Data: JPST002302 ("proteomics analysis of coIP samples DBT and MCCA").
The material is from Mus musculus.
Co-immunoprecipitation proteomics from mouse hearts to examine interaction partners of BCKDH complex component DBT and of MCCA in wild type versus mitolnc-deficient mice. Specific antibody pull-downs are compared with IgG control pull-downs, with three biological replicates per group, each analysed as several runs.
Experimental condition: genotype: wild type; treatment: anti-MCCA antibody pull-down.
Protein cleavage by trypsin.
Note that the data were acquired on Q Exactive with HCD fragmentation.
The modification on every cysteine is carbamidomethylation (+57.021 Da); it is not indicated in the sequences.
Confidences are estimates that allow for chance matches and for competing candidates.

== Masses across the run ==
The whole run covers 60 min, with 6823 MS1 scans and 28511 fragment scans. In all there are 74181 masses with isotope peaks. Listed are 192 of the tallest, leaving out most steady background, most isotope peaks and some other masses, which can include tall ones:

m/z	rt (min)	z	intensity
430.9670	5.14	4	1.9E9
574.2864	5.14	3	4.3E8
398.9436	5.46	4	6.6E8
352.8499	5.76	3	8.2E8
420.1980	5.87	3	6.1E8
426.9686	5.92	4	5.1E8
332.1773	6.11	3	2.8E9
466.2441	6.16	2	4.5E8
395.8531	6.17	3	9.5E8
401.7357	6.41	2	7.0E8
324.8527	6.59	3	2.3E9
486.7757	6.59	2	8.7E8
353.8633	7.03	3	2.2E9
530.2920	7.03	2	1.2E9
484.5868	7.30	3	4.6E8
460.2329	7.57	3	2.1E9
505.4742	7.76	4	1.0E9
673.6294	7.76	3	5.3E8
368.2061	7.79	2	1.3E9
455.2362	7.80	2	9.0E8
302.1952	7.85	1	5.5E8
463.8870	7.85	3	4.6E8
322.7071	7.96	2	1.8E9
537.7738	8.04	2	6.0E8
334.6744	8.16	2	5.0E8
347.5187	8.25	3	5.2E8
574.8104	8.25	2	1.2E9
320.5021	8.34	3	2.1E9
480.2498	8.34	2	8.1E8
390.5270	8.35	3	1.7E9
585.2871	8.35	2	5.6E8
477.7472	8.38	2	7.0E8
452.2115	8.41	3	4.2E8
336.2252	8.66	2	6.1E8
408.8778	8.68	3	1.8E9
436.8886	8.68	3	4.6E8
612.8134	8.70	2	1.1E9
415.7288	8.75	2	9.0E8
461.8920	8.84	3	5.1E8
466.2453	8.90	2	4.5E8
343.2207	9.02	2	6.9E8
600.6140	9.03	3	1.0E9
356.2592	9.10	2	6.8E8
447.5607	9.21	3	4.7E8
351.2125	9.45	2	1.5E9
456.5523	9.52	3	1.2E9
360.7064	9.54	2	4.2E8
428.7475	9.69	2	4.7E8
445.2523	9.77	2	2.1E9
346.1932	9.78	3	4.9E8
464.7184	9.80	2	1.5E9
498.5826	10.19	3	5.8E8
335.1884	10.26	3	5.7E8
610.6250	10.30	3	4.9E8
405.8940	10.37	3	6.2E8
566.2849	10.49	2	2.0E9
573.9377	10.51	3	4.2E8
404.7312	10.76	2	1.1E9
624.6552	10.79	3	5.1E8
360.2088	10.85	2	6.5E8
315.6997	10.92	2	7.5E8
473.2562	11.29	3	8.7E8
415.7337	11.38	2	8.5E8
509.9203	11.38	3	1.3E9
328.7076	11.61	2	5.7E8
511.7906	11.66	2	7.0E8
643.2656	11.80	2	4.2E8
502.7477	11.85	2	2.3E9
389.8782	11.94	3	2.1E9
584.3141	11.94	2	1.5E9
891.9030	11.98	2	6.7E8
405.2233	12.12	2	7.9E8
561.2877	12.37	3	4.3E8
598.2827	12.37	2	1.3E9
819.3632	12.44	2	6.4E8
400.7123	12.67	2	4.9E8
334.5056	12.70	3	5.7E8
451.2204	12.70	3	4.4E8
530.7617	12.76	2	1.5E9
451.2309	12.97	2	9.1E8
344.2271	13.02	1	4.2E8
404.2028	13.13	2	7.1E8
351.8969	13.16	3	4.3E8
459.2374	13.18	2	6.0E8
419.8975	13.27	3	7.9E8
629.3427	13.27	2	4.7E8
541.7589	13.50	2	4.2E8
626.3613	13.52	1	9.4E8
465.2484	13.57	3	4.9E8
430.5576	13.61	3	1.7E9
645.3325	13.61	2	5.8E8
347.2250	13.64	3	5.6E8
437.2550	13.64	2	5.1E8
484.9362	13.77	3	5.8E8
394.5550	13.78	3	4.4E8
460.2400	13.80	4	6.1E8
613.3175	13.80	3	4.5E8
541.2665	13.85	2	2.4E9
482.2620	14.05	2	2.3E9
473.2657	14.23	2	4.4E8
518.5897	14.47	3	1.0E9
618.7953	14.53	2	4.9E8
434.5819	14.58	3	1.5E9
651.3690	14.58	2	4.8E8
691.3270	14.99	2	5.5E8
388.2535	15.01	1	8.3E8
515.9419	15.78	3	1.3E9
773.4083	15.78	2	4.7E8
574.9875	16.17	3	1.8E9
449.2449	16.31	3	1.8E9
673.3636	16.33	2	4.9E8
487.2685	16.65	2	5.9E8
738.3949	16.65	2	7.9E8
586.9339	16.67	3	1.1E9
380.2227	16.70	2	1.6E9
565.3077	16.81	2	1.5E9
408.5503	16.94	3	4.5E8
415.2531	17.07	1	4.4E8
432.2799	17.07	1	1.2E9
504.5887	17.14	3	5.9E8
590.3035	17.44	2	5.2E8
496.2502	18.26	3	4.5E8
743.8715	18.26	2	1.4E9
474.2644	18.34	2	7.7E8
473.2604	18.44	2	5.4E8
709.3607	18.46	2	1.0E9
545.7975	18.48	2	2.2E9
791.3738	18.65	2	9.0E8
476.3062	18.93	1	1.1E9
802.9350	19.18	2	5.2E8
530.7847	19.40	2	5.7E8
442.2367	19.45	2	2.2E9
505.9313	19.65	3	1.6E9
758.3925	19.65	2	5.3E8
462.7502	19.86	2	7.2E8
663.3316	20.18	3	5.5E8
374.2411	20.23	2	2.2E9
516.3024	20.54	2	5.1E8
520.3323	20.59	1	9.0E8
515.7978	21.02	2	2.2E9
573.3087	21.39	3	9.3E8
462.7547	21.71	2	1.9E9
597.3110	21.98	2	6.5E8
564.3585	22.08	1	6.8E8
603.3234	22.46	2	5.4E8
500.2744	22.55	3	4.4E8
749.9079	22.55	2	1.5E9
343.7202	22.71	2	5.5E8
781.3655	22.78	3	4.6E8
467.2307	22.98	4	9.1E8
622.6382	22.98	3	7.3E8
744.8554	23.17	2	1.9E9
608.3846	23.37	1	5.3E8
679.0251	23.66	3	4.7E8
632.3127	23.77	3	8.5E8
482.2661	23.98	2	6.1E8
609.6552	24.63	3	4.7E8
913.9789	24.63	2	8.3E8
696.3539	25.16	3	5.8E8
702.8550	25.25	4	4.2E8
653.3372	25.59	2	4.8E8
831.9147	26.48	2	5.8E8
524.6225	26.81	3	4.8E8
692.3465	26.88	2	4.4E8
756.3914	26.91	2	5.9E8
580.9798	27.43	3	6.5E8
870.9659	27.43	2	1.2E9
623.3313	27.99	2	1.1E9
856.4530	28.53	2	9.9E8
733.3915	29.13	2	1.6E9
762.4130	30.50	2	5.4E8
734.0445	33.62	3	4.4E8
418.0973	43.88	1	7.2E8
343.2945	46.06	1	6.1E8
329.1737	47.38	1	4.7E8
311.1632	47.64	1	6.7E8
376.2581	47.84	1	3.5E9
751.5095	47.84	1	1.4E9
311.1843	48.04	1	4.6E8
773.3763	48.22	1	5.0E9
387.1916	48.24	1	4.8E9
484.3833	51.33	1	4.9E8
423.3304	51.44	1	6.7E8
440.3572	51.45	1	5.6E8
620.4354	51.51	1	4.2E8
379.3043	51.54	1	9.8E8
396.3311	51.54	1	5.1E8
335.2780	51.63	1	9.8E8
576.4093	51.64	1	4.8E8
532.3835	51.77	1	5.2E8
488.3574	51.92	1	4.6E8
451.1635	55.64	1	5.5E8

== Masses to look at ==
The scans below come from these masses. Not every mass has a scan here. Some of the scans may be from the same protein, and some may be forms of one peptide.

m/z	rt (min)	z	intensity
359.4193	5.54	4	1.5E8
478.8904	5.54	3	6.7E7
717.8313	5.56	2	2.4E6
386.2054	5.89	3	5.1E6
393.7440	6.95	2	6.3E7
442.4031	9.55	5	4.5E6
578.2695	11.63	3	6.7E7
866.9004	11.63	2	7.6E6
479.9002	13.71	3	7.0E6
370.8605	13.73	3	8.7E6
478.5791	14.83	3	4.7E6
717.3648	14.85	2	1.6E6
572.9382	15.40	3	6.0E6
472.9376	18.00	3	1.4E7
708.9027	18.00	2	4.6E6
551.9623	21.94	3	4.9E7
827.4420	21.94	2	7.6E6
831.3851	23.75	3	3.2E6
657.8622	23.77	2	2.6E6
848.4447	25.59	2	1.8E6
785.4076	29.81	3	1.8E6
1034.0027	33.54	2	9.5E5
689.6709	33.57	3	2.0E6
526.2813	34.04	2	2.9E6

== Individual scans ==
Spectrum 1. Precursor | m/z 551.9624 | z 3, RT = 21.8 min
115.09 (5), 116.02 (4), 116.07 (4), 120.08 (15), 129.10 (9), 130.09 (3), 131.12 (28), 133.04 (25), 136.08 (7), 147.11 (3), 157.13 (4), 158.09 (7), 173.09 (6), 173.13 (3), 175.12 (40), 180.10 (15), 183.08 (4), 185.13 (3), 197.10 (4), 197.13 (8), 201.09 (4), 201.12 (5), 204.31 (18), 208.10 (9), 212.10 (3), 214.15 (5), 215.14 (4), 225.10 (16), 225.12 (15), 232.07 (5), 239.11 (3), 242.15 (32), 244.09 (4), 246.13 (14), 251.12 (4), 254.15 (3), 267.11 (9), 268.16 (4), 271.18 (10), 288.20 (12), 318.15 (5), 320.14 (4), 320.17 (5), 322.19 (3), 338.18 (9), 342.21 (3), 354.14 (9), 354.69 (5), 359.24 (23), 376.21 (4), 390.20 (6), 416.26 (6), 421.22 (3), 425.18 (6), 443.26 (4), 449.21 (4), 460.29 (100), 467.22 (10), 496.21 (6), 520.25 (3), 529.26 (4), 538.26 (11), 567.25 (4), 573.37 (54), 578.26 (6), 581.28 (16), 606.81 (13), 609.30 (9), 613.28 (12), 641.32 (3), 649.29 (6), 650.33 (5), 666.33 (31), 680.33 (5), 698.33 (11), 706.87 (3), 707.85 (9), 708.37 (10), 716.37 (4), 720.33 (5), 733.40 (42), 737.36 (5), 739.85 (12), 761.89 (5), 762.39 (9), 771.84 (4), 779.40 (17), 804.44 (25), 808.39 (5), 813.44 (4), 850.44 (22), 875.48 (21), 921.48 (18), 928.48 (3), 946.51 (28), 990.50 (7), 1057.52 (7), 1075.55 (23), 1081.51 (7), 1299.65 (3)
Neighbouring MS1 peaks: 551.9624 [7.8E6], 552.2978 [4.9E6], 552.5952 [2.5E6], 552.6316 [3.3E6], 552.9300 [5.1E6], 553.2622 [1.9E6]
Annotated peaks: {"y1": 175.12, "y2": 288.20, "y3": 359.24, "y4": 460.29, "y5": 573.37, "y6": 733.40, "y7": 804.44, "y8": 875.48, "y9": 946.51, "y10": 1075.55, "y11++": 606.81, "y12": 1299.65, "y12++": 650.33, "y13++": 706.87, "b2": 242.15, "b6": 708.37, "b6++": 354.69, "b7": 779.40, "b7++": 390.20, "b8": 850.44, "b9": 921.48, "b10": 1081.51, "y1-NH3": 158.09, "y2-NH3": 271.18, "y3-NH3": 342.21, "y4-NH3": 443.26, "y6-NH3": 716.37, "y12-H2O++": 641.32, "y14-H2O++": 761.89, "b2-NH3": 225.12, "a2": 214.15, "int(AL-CO)": 157.13, "int(TA)": 173.09, "int(IS-CO)": 173.13, "int(EA-H2O)": 183.08, "int(AL)": 185.13, "int(SH-CO)": 197.10, "int(IT-H2O)": 197.13, "int(EA)": 201.09, "int(IS)": 201.12, "int(IT)": 215.14, "int(SH)": 225.10, "int(AC)": 232.07, "int(HE-CO)": 239.11, "int(HE)": 267.11, "int(ISH-H2O)": 320.17, "int(ISH)": 338.18, "int(SHE)": 354.14, "int(SHEA)": 425.18, "int(ISHE)": 467.22, "immonium C(cam)": 133.04}
Sequence: LQISHEAAACITALR, 99%

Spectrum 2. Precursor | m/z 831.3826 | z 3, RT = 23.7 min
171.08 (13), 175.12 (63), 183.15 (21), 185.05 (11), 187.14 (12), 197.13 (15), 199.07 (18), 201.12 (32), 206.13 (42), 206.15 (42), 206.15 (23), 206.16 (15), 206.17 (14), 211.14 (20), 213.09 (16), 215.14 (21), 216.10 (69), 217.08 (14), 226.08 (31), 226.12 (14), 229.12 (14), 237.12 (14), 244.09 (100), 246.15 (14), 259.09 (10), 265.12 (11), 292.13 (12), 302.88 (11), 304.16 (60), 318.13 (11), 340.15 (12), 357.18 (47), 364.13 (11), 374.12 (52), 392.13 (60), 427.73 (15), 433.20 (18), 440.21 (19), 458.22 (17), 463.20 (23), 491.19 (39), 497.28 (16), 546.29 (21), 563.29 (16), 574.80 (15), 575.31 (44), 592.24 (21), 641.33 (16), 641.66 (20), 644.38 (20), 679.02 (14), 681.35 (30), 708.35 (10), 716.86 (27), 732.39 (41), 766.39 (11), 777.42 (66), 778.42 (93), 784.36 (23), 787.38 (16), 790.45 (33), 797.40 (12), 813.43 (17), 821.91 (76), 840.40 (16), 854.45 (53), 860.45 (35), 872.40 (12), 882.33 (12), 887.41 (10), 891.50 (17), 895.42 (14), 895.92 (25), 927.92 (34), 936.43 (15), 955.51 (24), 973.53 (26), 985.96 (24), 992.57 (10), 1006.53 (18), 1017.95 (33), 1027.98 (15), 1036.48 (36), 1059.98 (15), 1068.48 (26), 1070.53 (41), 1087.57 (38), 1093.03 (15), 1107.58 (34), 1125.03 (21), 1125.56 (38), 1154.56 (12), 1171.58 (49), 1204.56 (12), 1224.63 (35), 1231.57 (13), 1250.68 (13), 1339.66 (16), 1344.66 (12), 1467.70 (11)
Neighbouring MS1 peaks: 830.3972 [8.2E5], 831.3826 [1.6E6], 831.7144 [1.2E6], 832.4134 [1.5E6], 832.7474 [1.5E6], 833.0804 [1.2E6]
Annotated peaks: {"y1": 175.12, "y2": 304.16, "y3": 433.20, "y4": 546.29, "y6": 732.39, "y7": 860.45, "y8": 973.53, "y9": 1087.57, "y10": 1224.63, "y11": 1339.66, "y12": 1467.70, "y14++": 872.40, "y15++": 936.43, "y16++": 1017.95, "y17++": 1068.48, "y18++": 1125.03, "b2": 244.09, "b3": 357.18, "b4": 458.22, "y8-H2O": 955.51, "y14-CH4SO++": 840.40, "y15-NH3++": 927.92, "y16-CH4SO++": 985.96, "y17-CH4SO++": 1036.48, "y17-NH3++": 1059.98, "y18-CH4SO++": 1093.03, "b2-H2O": 226.08, "b3-NH3": 340.15, "b4-H2O": 440.21, "a2": 216.10}
Sequence: NELTYQM(ox)EQDHNLQSVLQ(deam)ER, 99%

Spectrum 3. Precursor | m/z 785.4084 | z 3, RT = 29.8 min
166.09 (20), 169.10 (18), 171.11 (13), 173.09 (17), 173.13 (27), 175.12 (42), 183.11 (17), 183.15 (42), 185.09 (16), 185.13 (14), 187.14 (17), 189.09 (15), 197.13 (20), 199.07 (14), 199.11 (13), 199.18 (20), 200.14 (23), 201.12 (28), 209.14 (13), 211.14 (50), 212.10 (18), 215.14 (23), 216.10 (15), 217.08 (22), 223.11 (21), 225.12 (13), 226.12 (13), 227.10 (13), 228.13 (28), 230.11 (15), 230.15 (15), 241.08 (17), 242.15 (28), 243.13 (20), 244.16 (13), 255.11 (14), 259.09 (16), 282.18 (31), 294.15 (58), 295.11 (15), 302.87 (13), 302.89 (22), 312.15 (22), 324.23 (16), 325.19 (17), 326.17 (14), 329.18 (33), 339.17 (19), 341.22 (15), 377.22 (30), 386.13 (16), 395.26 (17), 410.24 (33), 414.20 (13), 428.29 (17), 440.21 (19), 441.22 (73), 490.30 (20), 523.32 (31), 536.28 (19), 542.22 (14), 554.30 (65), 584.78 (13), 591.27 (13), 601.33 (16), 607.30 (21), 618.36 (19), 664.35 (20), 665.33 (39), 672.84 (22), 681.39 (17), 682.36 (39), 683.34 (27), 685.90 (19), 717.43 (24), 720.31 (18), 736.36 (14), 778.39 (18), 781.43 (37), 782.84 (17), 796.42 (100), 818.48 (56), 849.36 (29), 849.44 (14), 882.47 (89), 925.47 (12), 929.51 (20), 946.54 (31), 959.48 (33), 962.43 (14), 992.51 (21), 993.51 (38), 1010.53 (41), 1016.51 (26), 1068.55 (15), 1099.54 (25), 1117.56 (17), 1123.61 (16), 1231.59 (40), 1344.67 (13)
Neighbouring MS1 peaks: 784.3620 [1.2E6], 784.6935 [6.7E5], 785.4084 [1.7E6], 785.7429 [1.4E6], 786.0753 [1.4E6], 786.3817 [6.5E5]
Annotated peaks: {"y2": 294.15, "y3": 441.22, "y4": 554.30, "y5": 682.36, "y6": 781.43, "y7": 882.47, "y8": 1010.53, "y9": 1123.61, "b2": 211.14, "b3": 324.23, "b4": 395.26, "b5": 523.32, "b7": 681.39, "b8": 796.42, "b9": 959.48, "b10": 1016.51, "b11": 1117.56, "b12": 1231.59, "b13": 1344.67, "y2-CH4SO": 230.15, "y3-CH4SO": 377.22, "y4-CH4SO": 490.30, "y5-CH4SO": 618.36, "y5-NH3": 665.33, "y6-CH4SO": 717.43, "y7-CH4SO": 818.48, "y8-NH3": 993.51, "b11-H2O": 1099.54, "a2": 183.15, "int(PLA)": 282.18, "int(TNL)": 329.18, "int(VQL)": 341.22, "int(PLAQ)": 410.24}
Sequence: LPLAQSADYGTNLQTVQLFM(ox)K, 98%

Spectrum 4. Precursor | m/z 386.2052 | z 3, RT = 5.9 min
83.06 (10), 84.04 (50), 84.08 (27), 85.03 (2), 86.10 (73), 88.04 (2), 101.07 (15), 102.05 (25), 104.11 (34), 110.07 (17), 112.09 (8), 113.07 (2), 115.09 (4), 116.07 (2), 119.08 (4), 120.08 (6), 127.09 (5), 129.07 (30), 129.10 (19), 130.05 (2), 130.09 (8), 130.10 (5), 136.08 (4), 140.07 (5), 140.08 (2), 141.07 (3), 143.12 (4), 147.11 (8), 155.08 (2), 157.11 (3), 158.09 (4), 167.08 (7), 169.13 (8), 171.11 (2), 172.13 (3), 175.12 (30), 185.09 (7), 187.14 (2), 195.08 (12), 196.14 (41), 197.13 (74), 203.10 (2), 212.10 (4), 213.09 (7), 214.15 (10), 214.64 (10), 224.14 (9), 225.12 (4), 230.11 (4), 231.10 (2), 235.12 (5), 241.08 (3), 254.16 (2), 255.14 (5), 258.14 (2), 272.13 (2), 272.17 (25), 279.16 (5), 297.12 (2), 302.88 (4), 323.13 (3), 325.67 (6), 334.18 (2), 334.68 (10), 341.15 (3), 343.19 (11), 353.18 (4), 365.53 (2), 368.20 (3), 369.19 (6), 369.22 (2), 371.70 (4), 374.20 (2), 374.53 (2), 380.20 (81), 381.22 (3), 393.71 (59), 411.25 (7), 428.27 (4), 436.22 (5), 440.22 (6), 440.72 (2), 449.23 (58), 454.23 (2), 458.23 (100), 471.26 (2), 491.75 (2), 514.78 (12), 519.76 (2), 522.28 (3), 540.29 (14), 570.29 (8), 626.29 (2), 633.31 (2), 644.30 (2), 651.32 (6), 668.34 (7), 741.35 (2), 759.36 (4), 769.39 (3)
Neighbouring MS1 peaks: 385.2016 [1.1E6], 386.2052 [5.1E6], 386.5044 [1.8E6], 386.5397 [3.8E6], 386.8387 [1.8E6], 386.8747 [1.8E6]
Annotated peaks: {"y1": 175.12, "y2": 272.17, "y3": 428.27, "y3++": 214.64, "y4++": 279.16, "y5++": 343.19, "y6++": 393.71, "y7++": 458.23, "y8++": 514.78, "b8++": 491.75, "y1-H2O": 157.11, "y1-NH3": 158.09, "y2-H2O": 254.16, "y2-NH3": 255.14, "y3-NH3": 411.25, "y4-NH3": 540.29, "y5-NH3": 668.34, "y5-H2O++": 334.18, "y5-NH3++": 334.68, "y6-NH3": 769.39, "y7-H2O++": 449.23, "b2-H2O": 224.14, "b2-NH3": 225.12, "b3-H2O": 353.18, "b4-H2O": 454.23, "a1": 101.07, "a2": 214.15, "parent-H2O+++": 380.20, "int(ET-CO)": 203.10, "int(TQ-H2O)": 212.10, "int(ET-H2O)": 213.09, "int(TQ)": 230.11, "int(ET)": 231.10, "immonium E-H2O": 84.04, "immonium L/I": 86.10, "immonium E": 102.05, "immonium R-NH3": 112.09}
Sequence: QIETQERPR, 99%

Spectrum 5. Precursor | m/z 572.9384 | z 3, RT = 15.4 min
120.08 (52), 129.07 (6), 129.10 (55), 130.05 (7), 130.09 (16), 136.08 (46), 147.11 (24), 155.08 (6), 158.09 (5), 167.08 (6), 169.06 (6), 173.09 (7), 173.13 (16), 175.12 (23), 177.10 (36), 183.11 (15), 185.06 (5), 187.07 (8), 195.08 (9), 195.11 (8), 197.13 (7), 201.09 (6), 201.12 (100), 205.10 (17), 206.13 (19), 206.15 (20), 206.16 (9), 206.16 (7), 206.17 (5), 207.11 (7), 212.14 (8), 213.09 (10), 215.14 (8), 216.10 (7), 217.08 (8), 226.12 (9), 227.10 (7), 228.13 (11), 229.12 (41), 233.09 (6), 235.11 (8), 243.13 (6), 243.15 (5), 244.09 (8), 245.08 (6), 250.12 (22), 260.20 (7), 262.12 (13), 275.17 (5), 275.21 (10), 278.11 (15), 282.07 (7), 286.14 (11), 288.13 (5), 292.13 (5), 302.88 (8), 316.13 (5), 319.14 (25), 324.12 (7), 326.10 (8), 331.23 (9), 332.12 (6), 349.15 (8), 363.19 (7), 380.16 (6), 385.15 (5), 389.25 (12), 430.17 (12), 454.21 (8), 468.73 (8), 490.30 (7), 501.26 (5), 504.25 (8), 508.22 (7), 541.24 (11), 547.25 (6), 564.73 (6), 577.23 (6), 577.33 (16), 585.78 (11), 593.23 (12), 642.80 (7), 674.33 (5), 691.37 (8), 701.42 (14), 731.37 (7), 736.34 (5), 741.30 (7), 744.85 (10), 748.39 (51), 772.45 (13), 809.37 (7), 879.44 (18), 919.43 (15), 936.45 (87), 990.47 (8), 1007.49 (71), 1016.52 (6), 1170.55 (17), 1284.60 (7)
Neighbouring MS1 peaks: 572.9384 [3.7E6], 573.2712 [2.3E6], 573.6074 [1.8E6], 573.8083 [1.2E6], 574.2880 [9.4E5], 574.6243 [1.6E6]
Annotated peaks: {"y1": 147.11, "y2": 275.21, "y3": 389.25, "y4": 490.30, "y5": 577.33, "y6": 691.37, "y7": 748.39, "y8": 879.44, "y9": 936.45, "y9++": 468.73, "y10": 1007.49, "y10++": 504.25, "y11": 1170.55, "y11++": 585.78, "y12": 1284.60, "y12++": 642.80, "y14++": 744.85, "y15++": 809.37, "b2": 229.12, "b3": 286.14, "b5": 547.25, "y1-H2O": 129.10, "y1-NH3": 130.09, "y7-NH3": 731.37, "y9-NH3": 919.43, "y10-NH3": 990.47, "y14-NH3++": 736.34, "a2": 201.12, "int(AG)": 129.07, "int(EG-H2O)": 169.06, "int(GF-CO)": 177.10, "int(EG)": 187.07, "int(GF)": 205.10, "int(YA-CO)": 207.11, "int(TN)": 216.10, "int(YA)": 235.11, "int(NK)": 243.15, "int(NY-CO)": 250.12, "int(FN)": 262.12, "int(NY)": 278.11, "int(YAG)": 292.13, "int(GFN)": 319.14, "int(NYA)": 349.15, "immonium F": 120.08, "immonium Y": 136.08}
Sequence: VEGFNYAGMGNSTNKK, 99%

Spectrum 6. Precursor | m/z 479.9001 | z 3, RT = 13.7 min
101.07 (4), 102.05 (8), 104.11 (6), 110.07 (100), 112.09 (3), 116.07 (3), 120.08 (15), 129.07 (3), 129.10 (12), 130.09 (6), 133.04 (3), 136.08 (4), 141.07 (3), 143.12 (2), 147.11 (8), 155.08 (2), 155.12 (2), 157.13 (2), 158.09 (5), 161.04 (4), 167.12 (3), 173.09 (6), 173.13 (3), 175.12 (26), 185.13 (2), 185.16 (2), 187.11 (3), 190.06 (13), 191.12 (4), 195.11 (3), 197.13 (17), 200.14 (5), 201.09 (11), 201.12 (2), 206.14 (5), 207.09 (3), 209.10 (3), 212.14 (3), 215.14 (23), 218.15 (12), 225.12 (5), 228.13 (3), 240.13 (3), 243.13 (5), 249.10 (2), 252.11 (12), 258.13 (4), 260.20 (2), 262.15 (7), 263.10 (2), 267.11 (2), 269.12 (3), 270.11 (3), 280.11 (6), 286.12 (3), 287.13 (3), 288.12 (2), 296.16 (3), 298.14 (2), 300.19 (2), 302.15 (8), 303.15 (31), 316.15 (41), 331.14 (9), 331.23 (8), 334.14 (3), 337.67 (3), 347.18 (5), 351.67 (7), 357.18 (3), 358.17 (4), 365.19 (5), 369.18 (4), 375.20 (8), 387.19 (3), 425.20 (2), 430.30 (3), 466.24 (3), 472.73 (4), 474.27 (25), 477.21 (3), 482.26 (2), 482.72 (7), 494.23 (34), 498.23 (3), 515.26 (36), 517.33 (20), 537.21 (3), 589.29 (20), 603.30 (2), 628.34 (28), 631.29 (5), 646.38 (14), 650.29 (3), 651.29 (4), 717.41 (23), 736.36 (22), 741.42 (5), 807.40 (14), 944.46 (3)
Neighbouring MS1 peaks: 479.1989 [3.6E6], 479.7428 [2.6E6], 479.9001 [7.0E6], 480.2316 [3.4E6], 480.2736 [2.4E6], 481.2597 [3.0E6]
Annotated peaks: {"y1": 175.12, "y3": 375.20, "y4": 474.27, "y5": 589.29, "y6": 736.36, "y7": 807.40, "y8": 944.46, "y8++": 472.73, "b2": 252.11, "b3": 365.19, "b4": 494.23, "b5": 631.29, "b5++": 316.15, "b6++": 351.67, "b7++": 425.20, "b8++": 482.72, "y1-NH3": 158.09, "y2-NH3": 287.13, "y3-NH3": 358.17, "b3-H2O": 347.18, "b4-NH3": 477.21, "a4": 466.24, "a5": 603.30, "int(AE-CO)": 173.09, "int(NL-CO)": 200.14, "int(AE)": 201.09, "int(HA)": 209.10, "int(NL)": 228.13, "int(EH-H2O)": 249.10, "int(FD)": 263.10, "int(EH)": 267.11, "int(AFD)": 334.14, "int(NLE)": 357.18, "immonium E": 102.05, "immonium H": 110.07, "immonium R-NH3": 112.09, "immonium F": 120.08}
Sequence: HNLEHAFDVAER, 99%
Further peaks fit a co-eluting peptide: ELAESVIAK (2+, m/z 480.27): y1 147.11, y2 218.15, b2 243.13, y3 331.23, y4 430.30, y5 517.33, y6 646.38, y7 717.41

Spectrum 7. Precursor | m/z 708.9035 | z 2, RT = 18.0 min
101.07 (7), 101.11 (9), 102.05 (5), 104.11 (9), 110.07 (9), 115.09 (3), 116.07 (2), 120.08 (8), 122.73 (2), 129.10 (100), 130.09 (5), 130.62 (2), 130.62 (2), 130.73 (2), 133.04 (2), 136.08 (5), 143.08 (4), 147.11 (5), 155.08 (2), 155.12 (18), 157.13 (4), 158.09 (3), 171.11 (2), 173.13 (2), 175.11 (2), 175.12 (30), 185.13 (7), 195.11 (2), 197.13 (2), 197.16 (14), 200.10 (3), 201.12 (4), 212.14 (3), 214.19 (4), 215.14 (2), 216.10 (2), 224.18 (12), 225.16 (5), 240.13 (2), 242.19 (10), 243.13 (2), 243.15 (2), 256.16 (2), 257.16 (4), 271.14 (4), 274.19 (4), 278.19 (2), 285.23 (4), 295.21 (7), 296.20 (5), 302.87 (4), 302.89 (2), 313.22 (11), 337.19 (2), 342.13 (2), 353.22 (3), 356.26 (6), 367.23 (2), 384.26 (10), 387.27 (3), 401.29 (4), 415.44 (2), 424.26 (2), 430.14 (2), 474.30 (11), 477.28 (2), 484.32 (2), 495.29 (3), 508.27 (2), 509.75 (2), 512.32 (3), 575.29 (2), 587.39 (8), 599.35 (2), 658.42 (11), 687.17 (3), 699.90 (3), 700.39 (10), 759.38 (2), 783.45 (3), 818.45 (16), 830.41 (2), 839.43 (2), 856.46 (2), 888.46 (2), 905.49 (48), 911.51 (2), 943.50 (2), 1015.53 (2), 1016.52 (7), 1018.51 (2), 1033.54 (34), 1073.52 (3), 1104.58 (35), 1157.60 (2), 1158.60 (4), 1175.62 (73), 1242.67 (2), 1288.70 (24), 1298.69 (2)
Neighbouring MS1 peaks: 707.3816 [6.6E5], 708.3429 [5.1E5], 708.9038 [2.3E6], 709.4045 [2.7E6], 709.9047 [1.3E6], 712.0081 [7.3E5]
Annotated peaks: {"y1": 175.12, "y2": 274.19, "y3": 387.27, "y4": 474.30, "y5": 587.39, "y6": 658.42, "y7": 818.45, "y8": 905.49, "y9": 1033.54, "y10": 1104.58, "y11": 1175.62, "y12": 1288.70, "b2": 242.19, "b3": 313.22, "b4": 384.26, "b5": 512.32, "b6": 599.35, "b7": 759.38, "b8": 830.41, "b9": 943.50, "y1-NH3": 158.09, "y2-NH3": 257.16, "y8-NH3": 888.46, "y9-H2O": 1015.53, "y9-NH3": 1016.52, "y9-H2O++": 508.27, "y11-H2O": 1157.60, "y11-NH3": 1158.60, "b2-H2O": 224.18, "b2-NH3": 225.16, "b3-H2O": 295.21, "b3-NH3": 296.20, "b4-NH3": 367.23, "b5-NH3": 495.29, "a1": 101.11, "a2": 214.19, "a3": 285.23, "a4": 356.26, "a5": 484.32, "parent-H2O++": 699.90, "parent-NH3++": 700.39, "int(AA-CO)": 115.09, "int(AA)": 143.08, "int(LA-CO)": 157.13, "int(LS-CO)": 173.13, "int(LA)": 185.13, "int(AQ)": 200.10, "int(LS)": 201.12, "int(QS)": 216.10, "int(LAA)": 256.16, "int(AAQ)": 271.14, "immonium Q": 101.07, "immonium C(cam)": 133.04}
Sequence: KLAAQSCALSLVR, 99%

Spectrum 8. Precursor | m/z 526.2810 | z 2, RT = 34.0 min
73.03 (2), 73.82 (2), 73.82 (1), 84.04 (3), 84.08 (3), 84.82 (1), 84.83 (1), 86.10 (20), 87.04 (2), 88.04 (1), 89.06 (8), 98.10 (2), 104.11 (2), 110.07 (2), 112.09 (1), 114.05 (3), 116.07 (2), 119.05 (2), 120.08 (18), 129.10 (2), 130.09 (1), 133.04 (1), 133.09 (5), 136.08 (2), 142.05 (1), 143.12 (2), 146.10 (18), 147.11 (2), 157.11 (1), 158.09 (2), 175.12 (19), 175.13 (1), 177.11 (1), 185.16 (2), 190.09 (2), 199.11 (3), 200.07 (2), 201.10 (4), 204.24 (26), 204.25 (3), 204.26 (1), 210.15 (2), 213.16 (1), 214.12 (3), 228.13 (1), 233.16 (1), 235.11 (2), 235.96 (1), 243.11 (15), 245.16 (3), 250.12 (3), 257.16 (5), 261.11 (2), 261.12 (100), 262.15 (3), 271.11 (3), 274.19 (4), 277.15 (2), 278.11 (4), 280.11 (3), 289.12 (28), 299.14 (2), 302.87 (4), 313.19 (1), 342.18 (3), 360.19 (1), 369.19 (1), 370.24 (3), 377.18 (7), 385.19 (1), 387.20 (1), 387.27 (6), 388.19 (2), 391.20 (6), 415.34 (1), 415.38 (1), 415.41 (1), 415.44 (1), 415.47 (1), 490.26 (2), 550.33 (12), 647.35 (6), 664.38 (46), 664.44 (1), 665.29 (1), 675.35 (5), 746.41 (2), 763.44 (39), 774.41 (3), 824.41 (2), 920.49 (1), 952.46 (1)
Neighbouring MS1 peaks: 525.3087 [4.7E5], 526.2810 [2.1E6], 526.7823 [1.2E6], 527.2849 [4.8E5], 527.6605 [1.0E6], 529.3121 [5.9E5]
Annotated peaks: {"y1": 175.12, "y2": 274.19, "y3": 387.27, "y4": 550.33, "y5": 664.38, "y6": 763.44, "b1": 142.05, "b2": 289.12, "b3": 388.19, "b5": 665.29, "y1-H2O": 157.11, "y1-NH3": 158.09, "y2-NH3": 257.16, "y3-NH3": 370.24, "y5-NH3": 647.35, "y6-NH3": 746.41, "b2-H2O": 271.11, "a1": 114.05, "a2": 261.12, "a3": 360.19, "int(LV-CO)": 185.16, "int(LV)": 213.16, "int(VN)": 214.12, "int(NY-CO)": 250.12, "int(YL)": 277.15, "int(NY)": 278.11, "int(VNY)": 377.18, "int(NYL)": 391.20, "int(VNYL)": 490.26, "immonium L/I": 86.10, "immonium D": 88.04, "immonium R-NH3": 112.09, "immonium F": 120.08, "immonium Y": 136.08}
Sequence: (+26)-DFVNYLVR, 85%; alternatively another sequence or form, 15%

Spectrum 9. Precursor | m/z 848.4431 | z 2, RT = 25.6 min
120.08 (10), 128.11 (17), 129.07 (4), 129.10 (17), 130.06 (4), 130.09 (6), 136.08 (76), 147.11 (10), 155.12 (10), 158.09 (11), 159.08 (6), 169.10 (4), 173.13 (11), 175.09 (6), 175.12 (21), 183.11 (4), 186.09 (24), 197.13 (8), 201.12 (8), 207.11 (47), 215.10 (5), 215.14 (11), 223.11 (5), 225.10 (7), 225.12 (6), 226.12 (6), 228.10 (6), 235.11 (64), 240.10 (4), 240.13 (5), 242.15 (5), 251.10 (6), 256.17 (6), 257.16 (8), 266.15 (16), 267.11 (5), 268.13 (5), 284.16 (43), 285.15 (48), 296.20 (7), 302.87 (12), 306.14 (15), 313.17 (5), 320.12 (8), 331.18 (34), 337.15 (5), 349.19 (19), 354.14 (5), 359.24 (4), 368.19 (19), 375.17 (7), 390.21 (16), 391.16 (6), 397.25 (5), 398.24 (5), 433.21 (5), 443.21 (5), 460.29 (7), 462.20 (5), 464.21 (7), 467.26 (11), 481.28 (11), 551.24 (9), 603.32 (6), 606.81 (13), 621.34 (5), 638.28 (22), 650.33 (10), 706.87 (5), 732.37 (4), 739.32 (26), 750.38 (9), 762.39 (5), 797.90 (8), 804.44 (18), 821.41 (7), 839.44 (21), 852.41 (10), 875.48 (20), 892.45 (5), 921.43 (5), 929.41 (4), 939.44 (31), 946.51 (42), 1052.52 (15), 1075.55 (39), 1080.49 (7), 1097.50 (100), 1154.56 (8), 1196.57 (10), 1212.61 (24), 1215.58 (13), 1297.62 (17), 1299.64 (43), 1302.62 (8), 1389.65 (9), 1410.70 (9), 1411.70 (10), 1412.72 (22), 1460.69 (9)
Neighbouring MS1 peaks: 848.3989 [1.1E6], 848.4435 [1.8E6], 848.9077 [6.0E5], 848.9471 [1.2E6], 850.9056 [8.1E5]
Compared with scan 1, this peptide measures about 42.01 Da heavier. Recurring here: that scan's y7, y8, y9, y10, y11++, y12, y12++ and y13++. Moved by the same mass: that scan's b2 to 284.16, b6 to 750.38, b7 to 821.41, b8 to 892.45.
Annotated peaks: {"y1": 175.12, "y3": 359.24, "y4": 460.29, "y7": 804.44, "y8": 875.48, "y9": 946.51, "y10": 1075.55, "y11": 1212.61, "y11++": 606.81, "y12": 1299.64, "y12++": 650.33, "y13": 1412.72, "y13++": 706.87, "b2": 284.16, "b3": 397.25, "b5": 621.34, "b6": 750.38, "b7": 821.41, "b8": 892.45, "y1-NH3": 158.09, "y14-NH3++": 762.39, "b2-H2O": 266.15, "b5-H2O": 603.32, "b6-H2O": 732.37, "a1": 128.11, "a2": 256.17, "parent-H2O++": 839.44, "int(SHE)": 354.14}
Sequence: (ac)-LQISHEAAACITALR, 70%; alternatively another sequence or form, 30%

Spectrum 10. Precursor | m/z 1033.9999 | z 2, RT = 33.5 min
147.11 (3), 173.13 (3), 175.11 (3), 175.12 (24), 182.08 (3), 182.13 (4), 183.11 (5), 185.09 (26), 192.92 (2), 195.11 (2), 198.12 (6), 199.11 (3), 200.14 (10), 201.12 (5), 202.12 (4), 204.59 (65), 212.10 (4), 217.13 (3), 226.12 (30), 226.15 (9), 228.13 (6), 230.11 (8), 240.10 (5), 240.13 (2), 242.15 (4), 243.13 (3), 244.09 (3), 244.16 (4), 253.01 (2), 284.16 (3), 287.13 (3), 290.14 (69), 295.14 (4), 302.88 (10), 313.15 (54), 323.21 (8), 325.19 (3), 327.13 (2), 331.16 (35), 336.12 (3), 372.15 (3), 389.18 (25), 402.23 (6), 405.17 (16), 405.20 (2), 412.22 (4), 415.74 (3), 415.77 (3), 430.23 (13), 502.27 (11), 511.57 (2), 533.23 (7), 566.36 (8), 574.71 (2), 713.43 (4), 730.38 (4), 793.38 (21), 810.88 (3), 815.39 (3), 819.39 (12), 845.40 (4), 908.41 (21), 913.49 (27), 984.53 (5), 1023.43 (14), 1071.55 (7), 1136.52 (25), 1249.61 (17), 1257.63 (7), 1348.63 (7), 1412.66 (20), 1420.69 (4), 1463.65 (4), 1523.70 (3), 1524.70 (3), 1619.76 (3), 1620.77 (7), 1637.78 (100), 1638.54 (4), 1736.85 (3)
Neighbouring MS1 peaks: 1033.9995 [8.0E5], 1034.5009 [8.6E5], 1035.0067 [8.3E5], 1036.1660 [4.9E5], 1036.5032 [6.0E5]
Annotated peaks: {"y1": 175.12, "y2": 290.14, "y3": 405.17, "y4": 533.23, "y6": 793.38, "y7": 908.41, "y8": 1023.43, "y9": 1136.52, "y10": 1249.61, "y11": 1412.66, "y13": 1637.78, "y13++": 819.39, "y14": 1736.85, "b3": 331.16, "b4": 430.23, "y12-NH3": 1523.70, "y13-H2O": 1619.76, "y13-NH3++": 810.88, "b2-H2O": 185.09, "b3-H2O": 313.15, "b4-H2O": 412.22, "a2": 175.11, "a4": 402.23, "int(PQ-CO)": 198.12, "int(QV-CO)": 200.14, "int(TQ-CO)": 202.12, "int(TQ-H2O)": 212.10, "int(PQ)": 226.12, "int(QV)": 228.13, "int(TQ)": 230.11, "int(IQ)": 242.15, "int(QN(deam))": 244.09, "int(QVP)": 325.19, "int(PQY)": 389.18, "int(PQYI)": 502.27, "int(PQYILD)": 730.38, "y12-NH3 isotope": 1524.70}
Sequence: TTQVPQYILDDFIQN(deam)DR, 99%

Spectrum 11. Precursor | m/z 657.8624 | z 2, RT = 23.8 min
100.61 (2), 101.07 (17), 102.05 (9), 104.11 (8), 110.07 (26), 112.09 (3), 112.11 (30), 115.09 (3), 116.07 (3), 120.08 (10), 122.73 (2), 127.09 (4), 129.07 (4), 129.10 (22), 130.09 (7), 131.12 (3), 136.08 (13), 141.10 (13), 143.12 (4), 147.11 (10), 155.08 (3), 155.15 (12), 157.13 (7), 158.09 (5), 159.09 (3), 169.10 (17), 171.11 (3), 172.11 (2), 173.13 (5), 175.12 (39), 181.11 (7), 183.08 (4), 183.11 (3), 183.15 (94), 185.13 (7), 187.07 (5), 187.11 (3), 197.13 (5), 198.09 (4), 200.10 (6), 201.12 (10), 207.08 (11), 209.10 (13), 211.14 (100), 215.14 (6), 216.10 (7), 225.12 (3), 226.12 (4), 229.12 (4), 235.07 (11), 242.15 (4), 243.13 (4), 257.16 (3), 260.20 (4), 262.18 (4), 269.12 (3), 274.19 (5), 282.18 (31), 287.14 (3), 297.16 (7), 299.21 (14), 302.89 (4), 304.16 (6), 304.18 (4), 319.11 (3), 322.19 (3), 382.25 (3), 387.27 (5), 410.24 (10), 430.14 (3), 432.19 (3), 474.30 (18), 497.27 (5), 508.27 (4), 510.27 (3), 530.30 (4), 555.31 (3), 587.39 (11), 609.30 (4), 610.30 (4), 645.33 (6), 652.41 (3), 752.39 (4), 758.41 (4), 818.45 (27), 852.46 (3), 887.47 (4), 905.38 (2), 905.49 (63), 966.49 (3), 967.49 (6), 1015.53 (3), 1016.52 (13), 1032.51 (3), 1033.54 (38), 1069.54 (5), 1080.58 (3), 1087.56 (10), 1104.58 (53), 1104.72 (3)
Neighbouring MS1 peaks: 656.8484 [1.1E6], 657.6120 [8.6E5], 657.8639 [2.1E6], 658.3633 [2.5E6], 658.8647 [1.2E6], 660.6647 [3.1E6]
Against scan 7, this peptide measures about 102.08 Da lighter. Shared peaks include that scan's y2, y3, y4, y5, y7, y8, y9 and y10. Moved by the same mass: scan 7's b3 to 211.14 (b2 here), b4 to 282.18 (b3 here), b5 to 410.24 (b4 here), b6 to 497.27 (b5 here).
Annotated peaks: {"y1": 175.12, "y2": 274.19, "y3": 387.27, "y4": 474.30, "y5": 587.39, "y7": 818.45, "y8": 905.49, "y9": 1033.54, "y10": 1104.58, "b2": 211.14, "b3": 282.18, "b4": 410.24, "b5": 497.27, "y1-NH3": 158.09, "y2-NH3": 257.16, "y8-H2O": 887.47, "y9-H2O": 1015.53, "y9-NH3": 1016.52, "y9-H2O++": 508.27, "y10-NH3": 1087.56, "a1": 112.11, "a2": 183.15, "a4": 382.25, "int(AL-CO)": 157.13, "int(AQ-CO)": 172.11, "int(LS-CO)": 173.13, "int(LS-H2O)": 183.11, "int(AL)": 185.13, "int(QS-H2O)": 198.09, "int(AQ)": 200.10, "int(LS)": 201.12, "int(QS)": 216.10, "int(AQS-H2O)": 269.12, "int(AQS)": 287.14, "int(SCA)": 319.11, "int(SCAL)": 432.19, "immonium Q": 101.07, "immonium R-NH3": 112.09}
Sequence: (+26)-LAAQSCALSLVR, 80%; alternatively another sequence or form, 20%

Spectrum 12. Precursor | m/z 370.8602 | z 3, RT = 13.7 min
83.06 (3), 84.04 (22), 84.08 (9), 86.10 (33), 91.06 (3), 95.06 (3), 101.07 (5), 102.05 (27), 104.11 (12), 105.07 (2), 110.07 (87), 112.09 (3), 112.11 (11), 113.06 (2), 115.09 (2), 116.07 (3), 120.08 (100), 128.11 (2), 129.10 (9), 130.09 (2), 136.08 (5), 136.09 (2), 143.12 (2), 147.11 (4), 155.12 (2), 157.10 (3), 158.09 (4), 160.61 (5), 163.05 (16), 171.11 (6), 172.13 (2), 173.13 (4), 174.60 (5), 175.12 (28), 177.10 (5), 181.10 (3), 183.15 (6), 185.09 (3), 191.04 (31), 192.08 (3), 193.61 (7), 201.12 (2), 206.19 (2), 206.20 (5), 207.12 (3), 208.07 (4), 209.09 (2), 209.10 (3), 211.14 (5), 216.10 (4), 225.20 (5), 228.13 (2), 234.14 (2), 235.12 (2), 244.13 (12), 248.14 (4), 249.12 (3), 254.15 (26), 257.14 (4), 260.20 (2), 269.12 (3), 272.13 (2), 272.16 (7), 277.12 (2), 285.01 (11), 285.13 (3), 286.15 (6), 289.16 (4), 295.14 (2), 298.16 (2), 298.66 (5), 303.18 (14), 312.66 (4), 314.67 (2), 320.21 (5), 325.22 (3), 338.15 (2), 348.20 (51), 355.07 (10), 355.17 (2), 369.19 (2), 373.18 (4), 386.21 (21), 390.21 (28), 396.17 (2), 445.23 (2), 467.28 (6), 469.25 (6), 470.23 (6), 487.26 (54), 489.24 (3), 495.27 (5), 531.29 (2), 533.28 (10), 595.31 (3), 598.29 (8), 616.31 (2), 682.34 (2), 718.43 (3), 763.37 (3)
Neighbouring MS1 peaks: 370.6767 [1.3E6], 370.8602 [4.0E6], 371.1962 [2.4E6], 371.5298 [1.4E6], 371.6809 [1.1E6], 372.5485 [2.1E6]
Annotated peaks: {"y1": 175.12, "y2": 303.18, "y3": 390.21, "y4": 487.26, "y4++": 244.13, "y5": 616.31, "y6": 763.37, "b2": 211.14, "b3": 348.20, "b3++": 174.60, "b4": 495.27, "b4++": 248.14, "b5++": 312.66, "y1-NH3": 158.09, "y2-NH3": 286.15, "y3-NH3": 373.18, "y4-H2O": 469.25, "y4-NH3": 470.23, "y5-H2O": 598.29, "a1": 112.11, "a2": 183.15, "a3": 320.21, "a4": 467.28, "int(PS-CO)": 157.10, "int(PS)": 185.09, "int(AH)": 209.10, "int(SQ)": 216.10, "int(FE-CO)": 249.12, "int(HF-CO)": 257.14, "int(FE)": 277.12, "int(HF)": 285.13, "immonium E-H2O": 84.04, "immonium L/I": 86.10, "immonium Q": 101.07, "immonium E": 102.05, "immonium H": 110.07, "immonium R-NH3": 112.09, "immonium F": 120.08}
Sequence: (+26)-LAHFEPSQR, 90%

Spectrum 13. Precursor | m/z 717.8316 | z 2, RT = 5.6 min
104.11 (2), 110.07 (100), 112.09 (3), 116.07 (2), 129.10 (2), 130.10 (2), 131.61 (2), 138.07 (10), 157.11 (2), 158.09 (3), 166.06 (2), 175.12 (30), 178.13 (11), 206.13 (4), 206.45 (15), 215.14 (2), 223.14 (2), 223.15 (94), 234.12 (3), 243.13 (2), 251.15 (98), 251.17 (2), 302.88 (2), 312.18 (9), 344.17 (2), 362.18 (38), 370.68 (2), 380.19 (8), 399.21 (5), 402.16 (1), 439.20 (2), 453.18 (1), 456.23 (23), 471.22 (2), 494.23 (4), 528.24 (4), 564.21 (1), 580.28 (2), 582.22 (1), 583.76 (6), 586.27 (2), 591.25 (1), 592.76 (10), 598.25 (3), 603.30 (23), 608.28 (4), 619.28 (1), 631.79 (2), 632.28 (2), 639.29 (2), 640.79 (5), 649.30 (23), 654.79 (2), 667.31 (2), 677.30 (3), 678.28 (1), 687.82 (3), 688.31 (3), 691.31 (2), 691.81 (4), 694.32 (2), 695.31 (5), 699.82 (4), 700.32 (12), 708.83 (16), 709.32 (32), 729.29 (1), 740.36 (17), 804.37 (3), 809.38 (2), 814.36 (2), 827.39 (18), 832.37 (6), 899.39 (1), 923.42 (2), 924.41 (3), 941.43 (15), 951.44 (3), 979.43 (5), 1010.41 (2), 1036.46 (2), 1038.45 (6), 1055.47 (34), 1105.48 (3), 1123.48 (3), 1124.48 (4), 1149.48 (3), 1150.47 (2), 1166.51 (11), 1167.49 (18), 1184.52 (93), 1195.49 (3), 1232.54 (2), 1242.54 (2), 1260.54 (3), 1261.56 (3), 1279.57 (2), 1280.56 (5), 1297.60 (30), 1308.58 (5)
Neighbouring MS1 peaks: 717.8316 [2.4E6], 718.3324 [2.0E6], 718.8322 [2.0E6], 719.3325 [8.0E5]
Annotated peaks: {"y1": 175.12, "y2": 312.18, "y3": 399.21, "y4": 456.23, "y5": 603.30, "y6": 740.36, "y6++": 370.68, "y7": 827.39, "y8": 941.43, "y8++": 471.22, "y9": 1055.47, "y9++": 528.24, "y10": 1184.52, "y10++": 592.76, "y11": 1297.60, "y11++": 649.30, "b2": 251.15, "b3": 380.19, "b4": 494.23, "b5": 608.28, "b6": 695.31, "b7": 832.37, "b8": 979.43, "b9": 1036.46, "b10": 1123.48, "b11": 1260.54, "y1-H2O": 157.11, "y1-NH3": 158.09, "y4-NH3": 439.20, "y5-NH3": 586.27, "y7-H2O": 809.38, "y8-H2O": 923.42, "y8-NH3": 924.41, "y9-NH3": 1038.45, "y10-H2O": 1166.51, "y10-NH3": 1167.49, "y10-H2O++": 583.76, "y11-NH3": 1280.56, "y11-NH3++": 640.79, "b3-H2O": 362.18, "b5-NH3": 591.25, "b6-H2O": 677.30, "b6-NH3": 678.28, "b7-H2O": 814.36, "b10-H2O": 1105.48, "b11-H2O": 1242.54, "a2": 223.15, "a5": 580.28, "a6": 667.31, "a7": 804.37, "a8": 951.44, "parent-H2O++": 708.83, "parent-NH3++": 709.32, "int(LE-CO)": 215.14, "int(LE)": 243.13, "int(NNSH)": 453.18, "immonium H": 110.07, "immonium R-NH3": 112.09, "b10 isotope": 1124.48, "b11 isotope": 1261.56}
Sequence: HLENNSHFGSHR, 99%

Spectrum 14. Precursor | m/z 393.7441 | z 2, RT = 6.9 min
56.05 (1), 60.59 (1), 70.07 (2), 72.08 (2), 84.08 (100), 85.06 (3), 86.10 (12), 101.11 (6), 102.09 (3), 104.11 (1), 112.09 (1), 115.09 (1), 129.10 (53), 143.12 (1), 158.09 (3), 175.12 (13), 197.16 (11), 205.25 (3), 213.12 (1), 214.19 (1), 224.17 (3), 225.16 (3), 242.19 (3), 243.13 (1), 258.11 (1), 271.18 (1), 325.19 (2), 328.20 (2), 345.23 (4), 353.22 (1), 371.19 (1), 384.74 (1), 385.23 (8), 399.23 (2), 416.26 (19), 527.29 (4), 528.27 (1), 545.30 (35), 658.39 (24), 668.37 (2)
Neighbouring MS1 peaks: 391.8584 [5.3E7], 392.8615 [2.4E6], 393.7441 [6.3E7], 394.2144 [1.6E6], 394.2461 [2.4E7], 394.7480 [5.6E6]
Annotated peaks: {"y1": 175.12, "y3": 345.23, "y4": 416.26, "y5": 545.30, "y6": 658.39, "b2": 242.19, "y1-NH3": 158.09, "y2-NH3": 271.18, "y3-NH3": 328.20, "y4-NH3": 399.23, "y5-H2O": 527.29, "y5-NH3": 528.27, "b2-H2O": 224.17, "b2-NH3": 225.16, "b3-H2O": 353.22, "b4-NH3++": 213.12, "a1": 101.11, "a2": 214.19, "parent-H2O++": 384.74, "parent-NH3++": 385.23, "int(LE)": 243.13, "int(EAG)": 258.11, "int(LEAG)": 371.19, "immonium K-NH3": 84.08, "immonium L/I": 86.10, "immonium R-NH3": 112.09}
Sequence: KLEAGIR, 99%

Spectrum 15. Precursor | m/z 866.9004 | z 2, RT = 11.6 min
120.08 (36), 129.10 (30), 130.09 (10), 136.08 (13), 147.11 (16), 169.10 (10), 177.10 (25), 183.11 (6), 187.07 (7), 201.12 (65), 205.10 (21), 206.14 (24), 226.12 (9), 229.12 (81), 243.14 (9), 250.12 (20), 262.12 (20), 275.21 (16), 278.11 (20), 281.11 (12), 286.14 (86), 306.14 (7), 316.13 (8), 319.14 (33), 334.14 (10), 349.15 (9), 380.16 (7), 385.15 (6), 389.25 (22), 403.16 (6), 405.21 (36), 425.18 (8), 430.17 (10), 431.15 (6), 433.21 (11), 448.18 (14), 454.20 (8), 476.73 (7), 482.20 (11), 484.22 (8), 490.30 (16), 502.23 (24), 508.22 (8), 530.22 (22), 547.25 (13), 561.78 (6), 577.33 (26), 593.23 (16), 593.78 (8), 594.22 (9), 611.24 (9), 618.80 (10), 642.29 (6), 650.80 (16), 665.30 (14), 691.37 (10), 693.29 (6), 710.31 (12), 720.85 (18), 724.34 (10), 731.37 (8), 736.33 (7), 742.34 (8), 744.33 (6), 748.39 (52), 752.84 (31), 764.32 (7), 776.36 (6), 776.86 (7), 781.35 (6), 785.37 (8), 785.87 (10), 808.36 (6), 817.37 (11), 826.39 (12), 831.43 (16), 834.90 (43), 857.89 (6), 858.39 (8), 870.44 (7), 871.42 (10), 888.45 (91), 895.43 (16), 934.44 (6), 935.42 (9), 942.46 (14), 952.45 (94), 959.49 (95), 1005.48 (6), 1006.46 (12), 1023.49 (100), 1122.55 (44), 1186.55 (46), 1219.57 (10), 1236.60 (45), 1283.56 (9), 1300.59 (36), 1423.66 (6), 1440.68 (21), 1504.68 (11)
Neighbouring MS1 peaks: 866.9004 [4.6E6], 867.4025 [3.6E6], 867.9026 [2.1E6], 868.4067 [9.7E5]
Relative to scan 5, the neutral mass is about 15.99 Da heavier. Shared peaks include scan 5's b5, y1, y2, y3, y4, y5, y6 and y7. Moved by the same mass, divided by the ion's charge: that scan's y8 to 895.43, y9 to 952.45, y9++ to 476.73, y10 to 1023.49, y11 to 1186.55.
Annotated peaks: {"y1": 147.11, "y2": 275.21, "y3": 389.25, "y4": 490.30, "y5": 577.33, "y6": 691.37, "y7": 748.39, "y8": 895.43, "y9": 952.45, "y9++": 476.73, "y10": 1023.49, "y11": 1186.55, "y11++": 593.78, "y12": 1300.59, "y12++": 650.80, "y13++": 724.34, "y14": 1504.68, "y14++": 752.84, "y15++": 817.37, "b2": 229.12, "b3": 286.14, "b4": 433.21, "b5": 547.25, "b6": 710.31, "b7": 781.35, "y1-H2O": 129.10, "y1-NH3": 130.09, "y7-NH3": 731.37, "y8-CH4SO": 831.43, "y9-CH4SO": 888.45, "y9-H2O": 934.44, "y9-NH3": 935.42, "y10-CH4SO": 959.49, "y10-H2O": 1005.48, "y10-NH3": 1006.46, "y11-CH4SO": 1122.55, "y11-CH4SO++": 561.78, "y12-CH4SO": 1236.60, "y12-NH3": 1283.56, "y12-CH4SO++": 618.80, "y12-NH3++": 642.29, "y14-CH4SO": 1440.68, "y14-CH4SO++": 720.85, "y14-NH3++": 744.33, "y15-CH4SO++": 785.37, "y15-H2O++": 808.36, "b5-NH3": 530.22, "b6-NH3": 693.29, "b7-NH3": 764.32, "a2": 201.12, "a4": 405.21, "parent-CH4SO++": 834.90, "parent-H2O++": 857.89, "parent-NH3++": 858.39, "int(GF-CO)": 177.10, "int(EG)": 187.07, "int(GF)": 205.10, "int(NK)": 243.14, "int(NY-CO)": 250.12, "int(FN)": 262.12, "int(NY)": 278.11, "int(EGF-H2O)": 316.13, "int(GFN)": 319.14, "int(EGF)": 334.14, "int(NYA)": 349.15, "int(FNY)": 425.18, "int(EGFN)": 448.18, "int(GFNY)": 482.20, "immonium F": 120.08, "immonium Y": 136.08, "y15-CH4SO++ isotope": 785.87}
Sequence: VEGFNYAGM(ox)GNSTNKK, 99%

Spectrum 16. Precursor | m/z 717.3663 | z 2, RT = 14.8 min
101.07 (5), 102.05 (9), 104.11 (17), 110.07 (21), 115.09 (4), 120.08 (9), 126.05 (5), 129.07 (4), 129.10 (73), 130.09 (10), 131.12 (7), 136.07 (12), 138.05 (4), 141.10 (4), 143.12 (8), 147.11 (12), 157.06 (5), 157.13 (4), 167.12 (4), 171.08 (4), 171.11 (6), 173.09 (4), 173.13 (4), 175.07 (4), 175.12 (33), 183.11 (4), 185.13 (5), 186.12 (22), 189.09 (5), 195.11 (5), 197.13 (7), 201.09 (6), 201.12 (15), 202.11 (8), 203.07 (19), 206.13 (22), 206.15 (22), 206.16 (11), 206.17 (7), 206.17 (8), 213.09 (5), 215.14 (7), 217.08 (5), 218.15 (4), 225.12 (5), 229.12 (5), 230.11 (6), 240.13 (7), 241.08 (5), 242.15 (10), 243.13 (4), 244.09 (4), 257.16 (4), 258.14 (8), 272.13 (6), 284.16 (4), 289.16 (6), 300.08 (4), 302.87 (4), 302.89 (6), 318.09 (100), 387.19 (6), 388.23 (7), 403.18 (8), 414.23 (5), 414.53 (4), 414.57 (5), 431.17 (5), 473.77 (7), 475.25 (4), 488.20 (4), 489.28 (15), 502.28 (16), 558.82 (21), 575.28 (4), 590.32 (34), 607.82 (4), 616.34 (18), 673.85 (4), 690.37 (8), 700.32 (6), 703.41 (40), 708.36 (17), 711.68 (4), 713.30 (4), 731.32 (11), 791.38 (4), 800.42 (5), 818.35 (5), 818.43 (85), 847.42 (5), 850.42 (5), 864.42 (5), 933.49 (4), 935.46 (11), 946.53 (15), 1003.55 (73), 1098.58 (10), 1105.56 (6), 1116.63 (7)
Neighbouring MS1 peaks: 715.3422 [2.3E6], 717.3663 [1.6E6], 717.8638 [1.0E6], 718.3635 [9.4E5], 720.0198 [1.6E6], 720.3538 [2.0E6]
Annotated peaks: {"y1": 175.12, "y2": 289.16, "y3": 388.23, "y4": 489.28, "y5": 590.32, "y6": 703.41, "y7": 818.43, "y8": 946.53, "y8++": 473.77, "y9": 1003.55, "y9++": 502.28, "y10": 1116.63, "y10++": 558.82, "y11++": 616.34, "y12++": 673.85, "b2": 203.07, "b3": 318.09, "b4": 431.17, "b5": 488.20, "b7": 731.32, "y2-NH3": 272.13, "y7-H2O": 800.42, "y11-NH3++": 607.82, "b3-H2O": 300.08, "b7-H2O": 713.30, "a2": 175.07, "a4": 403.18, "parent-H2O++": 708.36, "int(LG-CO)": 143.12, "int(LG)": 171.11, "int(TV-CO)": 173.13, "int(TV-H2O)": 183.11, "int(GK)": 186.12, "int(LT-H2O)": 197.13, "int(TV)": 201.12, "int(LT)": 215.14, "int(DL)": 229.12, "int(DLGK)": 414.23}
Sequence: SDDLGKDLTTVNR, 99%

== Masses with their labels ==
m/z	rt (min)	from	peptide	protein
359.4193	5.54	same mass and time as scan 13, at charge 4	HLENNSHFGSHR	Dhx9
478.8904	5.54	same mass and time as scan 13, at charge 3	HLENNSHFGSHR	Dhx9
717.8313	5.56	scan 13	HLENNSHFGSHR	Dhx9
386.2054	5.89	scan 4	QIETQERPR	Sptb
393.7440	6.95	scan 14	KLEAGIR	Dhx9
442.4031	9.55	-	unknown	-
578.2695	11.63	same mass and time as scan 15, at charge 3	VEGFNYAGM(ox)GNSTNKK	Dhx9
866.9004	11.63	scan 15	VEGFNYAGM(ox)GNSTNKK	Dhx9
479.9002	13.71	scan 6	HNLEHAFDVAER	Sptb
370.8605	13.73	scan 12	(+26)-LAHFEPSQR	Dhx9
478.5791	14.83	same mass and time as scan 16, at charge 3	SDDLGKDLTTVNR	Sptb
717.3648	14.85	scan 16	SDDLGKDLTTVNR	Sptb
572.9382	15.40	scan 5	VEGFNYAGMGNSTNKK	Dhx9
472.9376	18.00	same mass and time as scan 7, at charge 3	KLAAQSCALSLVR	Dhx9
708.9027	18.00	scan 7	KLAAQSCALSLVR	Dhx9
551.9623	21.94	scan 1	LQISHEAAACITALR	a variant or close relative of Dhx9
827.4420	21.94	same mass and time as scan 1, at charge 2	LQISHEAAACITALR	a variant or close relative of Dhx9
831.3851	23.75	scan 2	NELTYQM(ox)EQDHNLQSVLQ(deam)ER	Dhx9
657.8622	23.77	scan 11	(+26)-LAAQSCALSLVR (uncertain)	Dhx9, if the peptide is right
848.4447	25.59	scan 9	(ac)-LQISHEAAACITALR (uncertain)	a variant or close relative of Dhx9, if the peptide is right
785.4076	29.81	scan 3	LPLAQSADYGTNLQTVQLFM(ox)K	Sptb
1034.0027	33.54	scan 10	TTQVPQYILDDFIQN(deam)DR	Dhx9
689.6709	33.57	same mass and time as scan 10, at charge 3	TTQVPQYILDDFIQN(deam)DR	Dhx9
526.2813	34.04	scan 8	(+26)-DFVNYLVR	Dhx9

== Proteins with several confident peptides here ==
- Scans 1, 2, 5, 7, 8, 10, 12, 13, 14 and 15: 9 peptides of ATP-dependent RNA helicase A (Dhx9, O70133) or of its close relatives. Scans 9 and 11 may belong here too.
- Scans 3, 4, 6 and 16: 4 peptides of Spectrin beta chain, erythrocytic (Sptb, P15508). These scans cover residues 232-243, 1396-1408, 1490-1510 and 1916-1924 of its 2128 residues.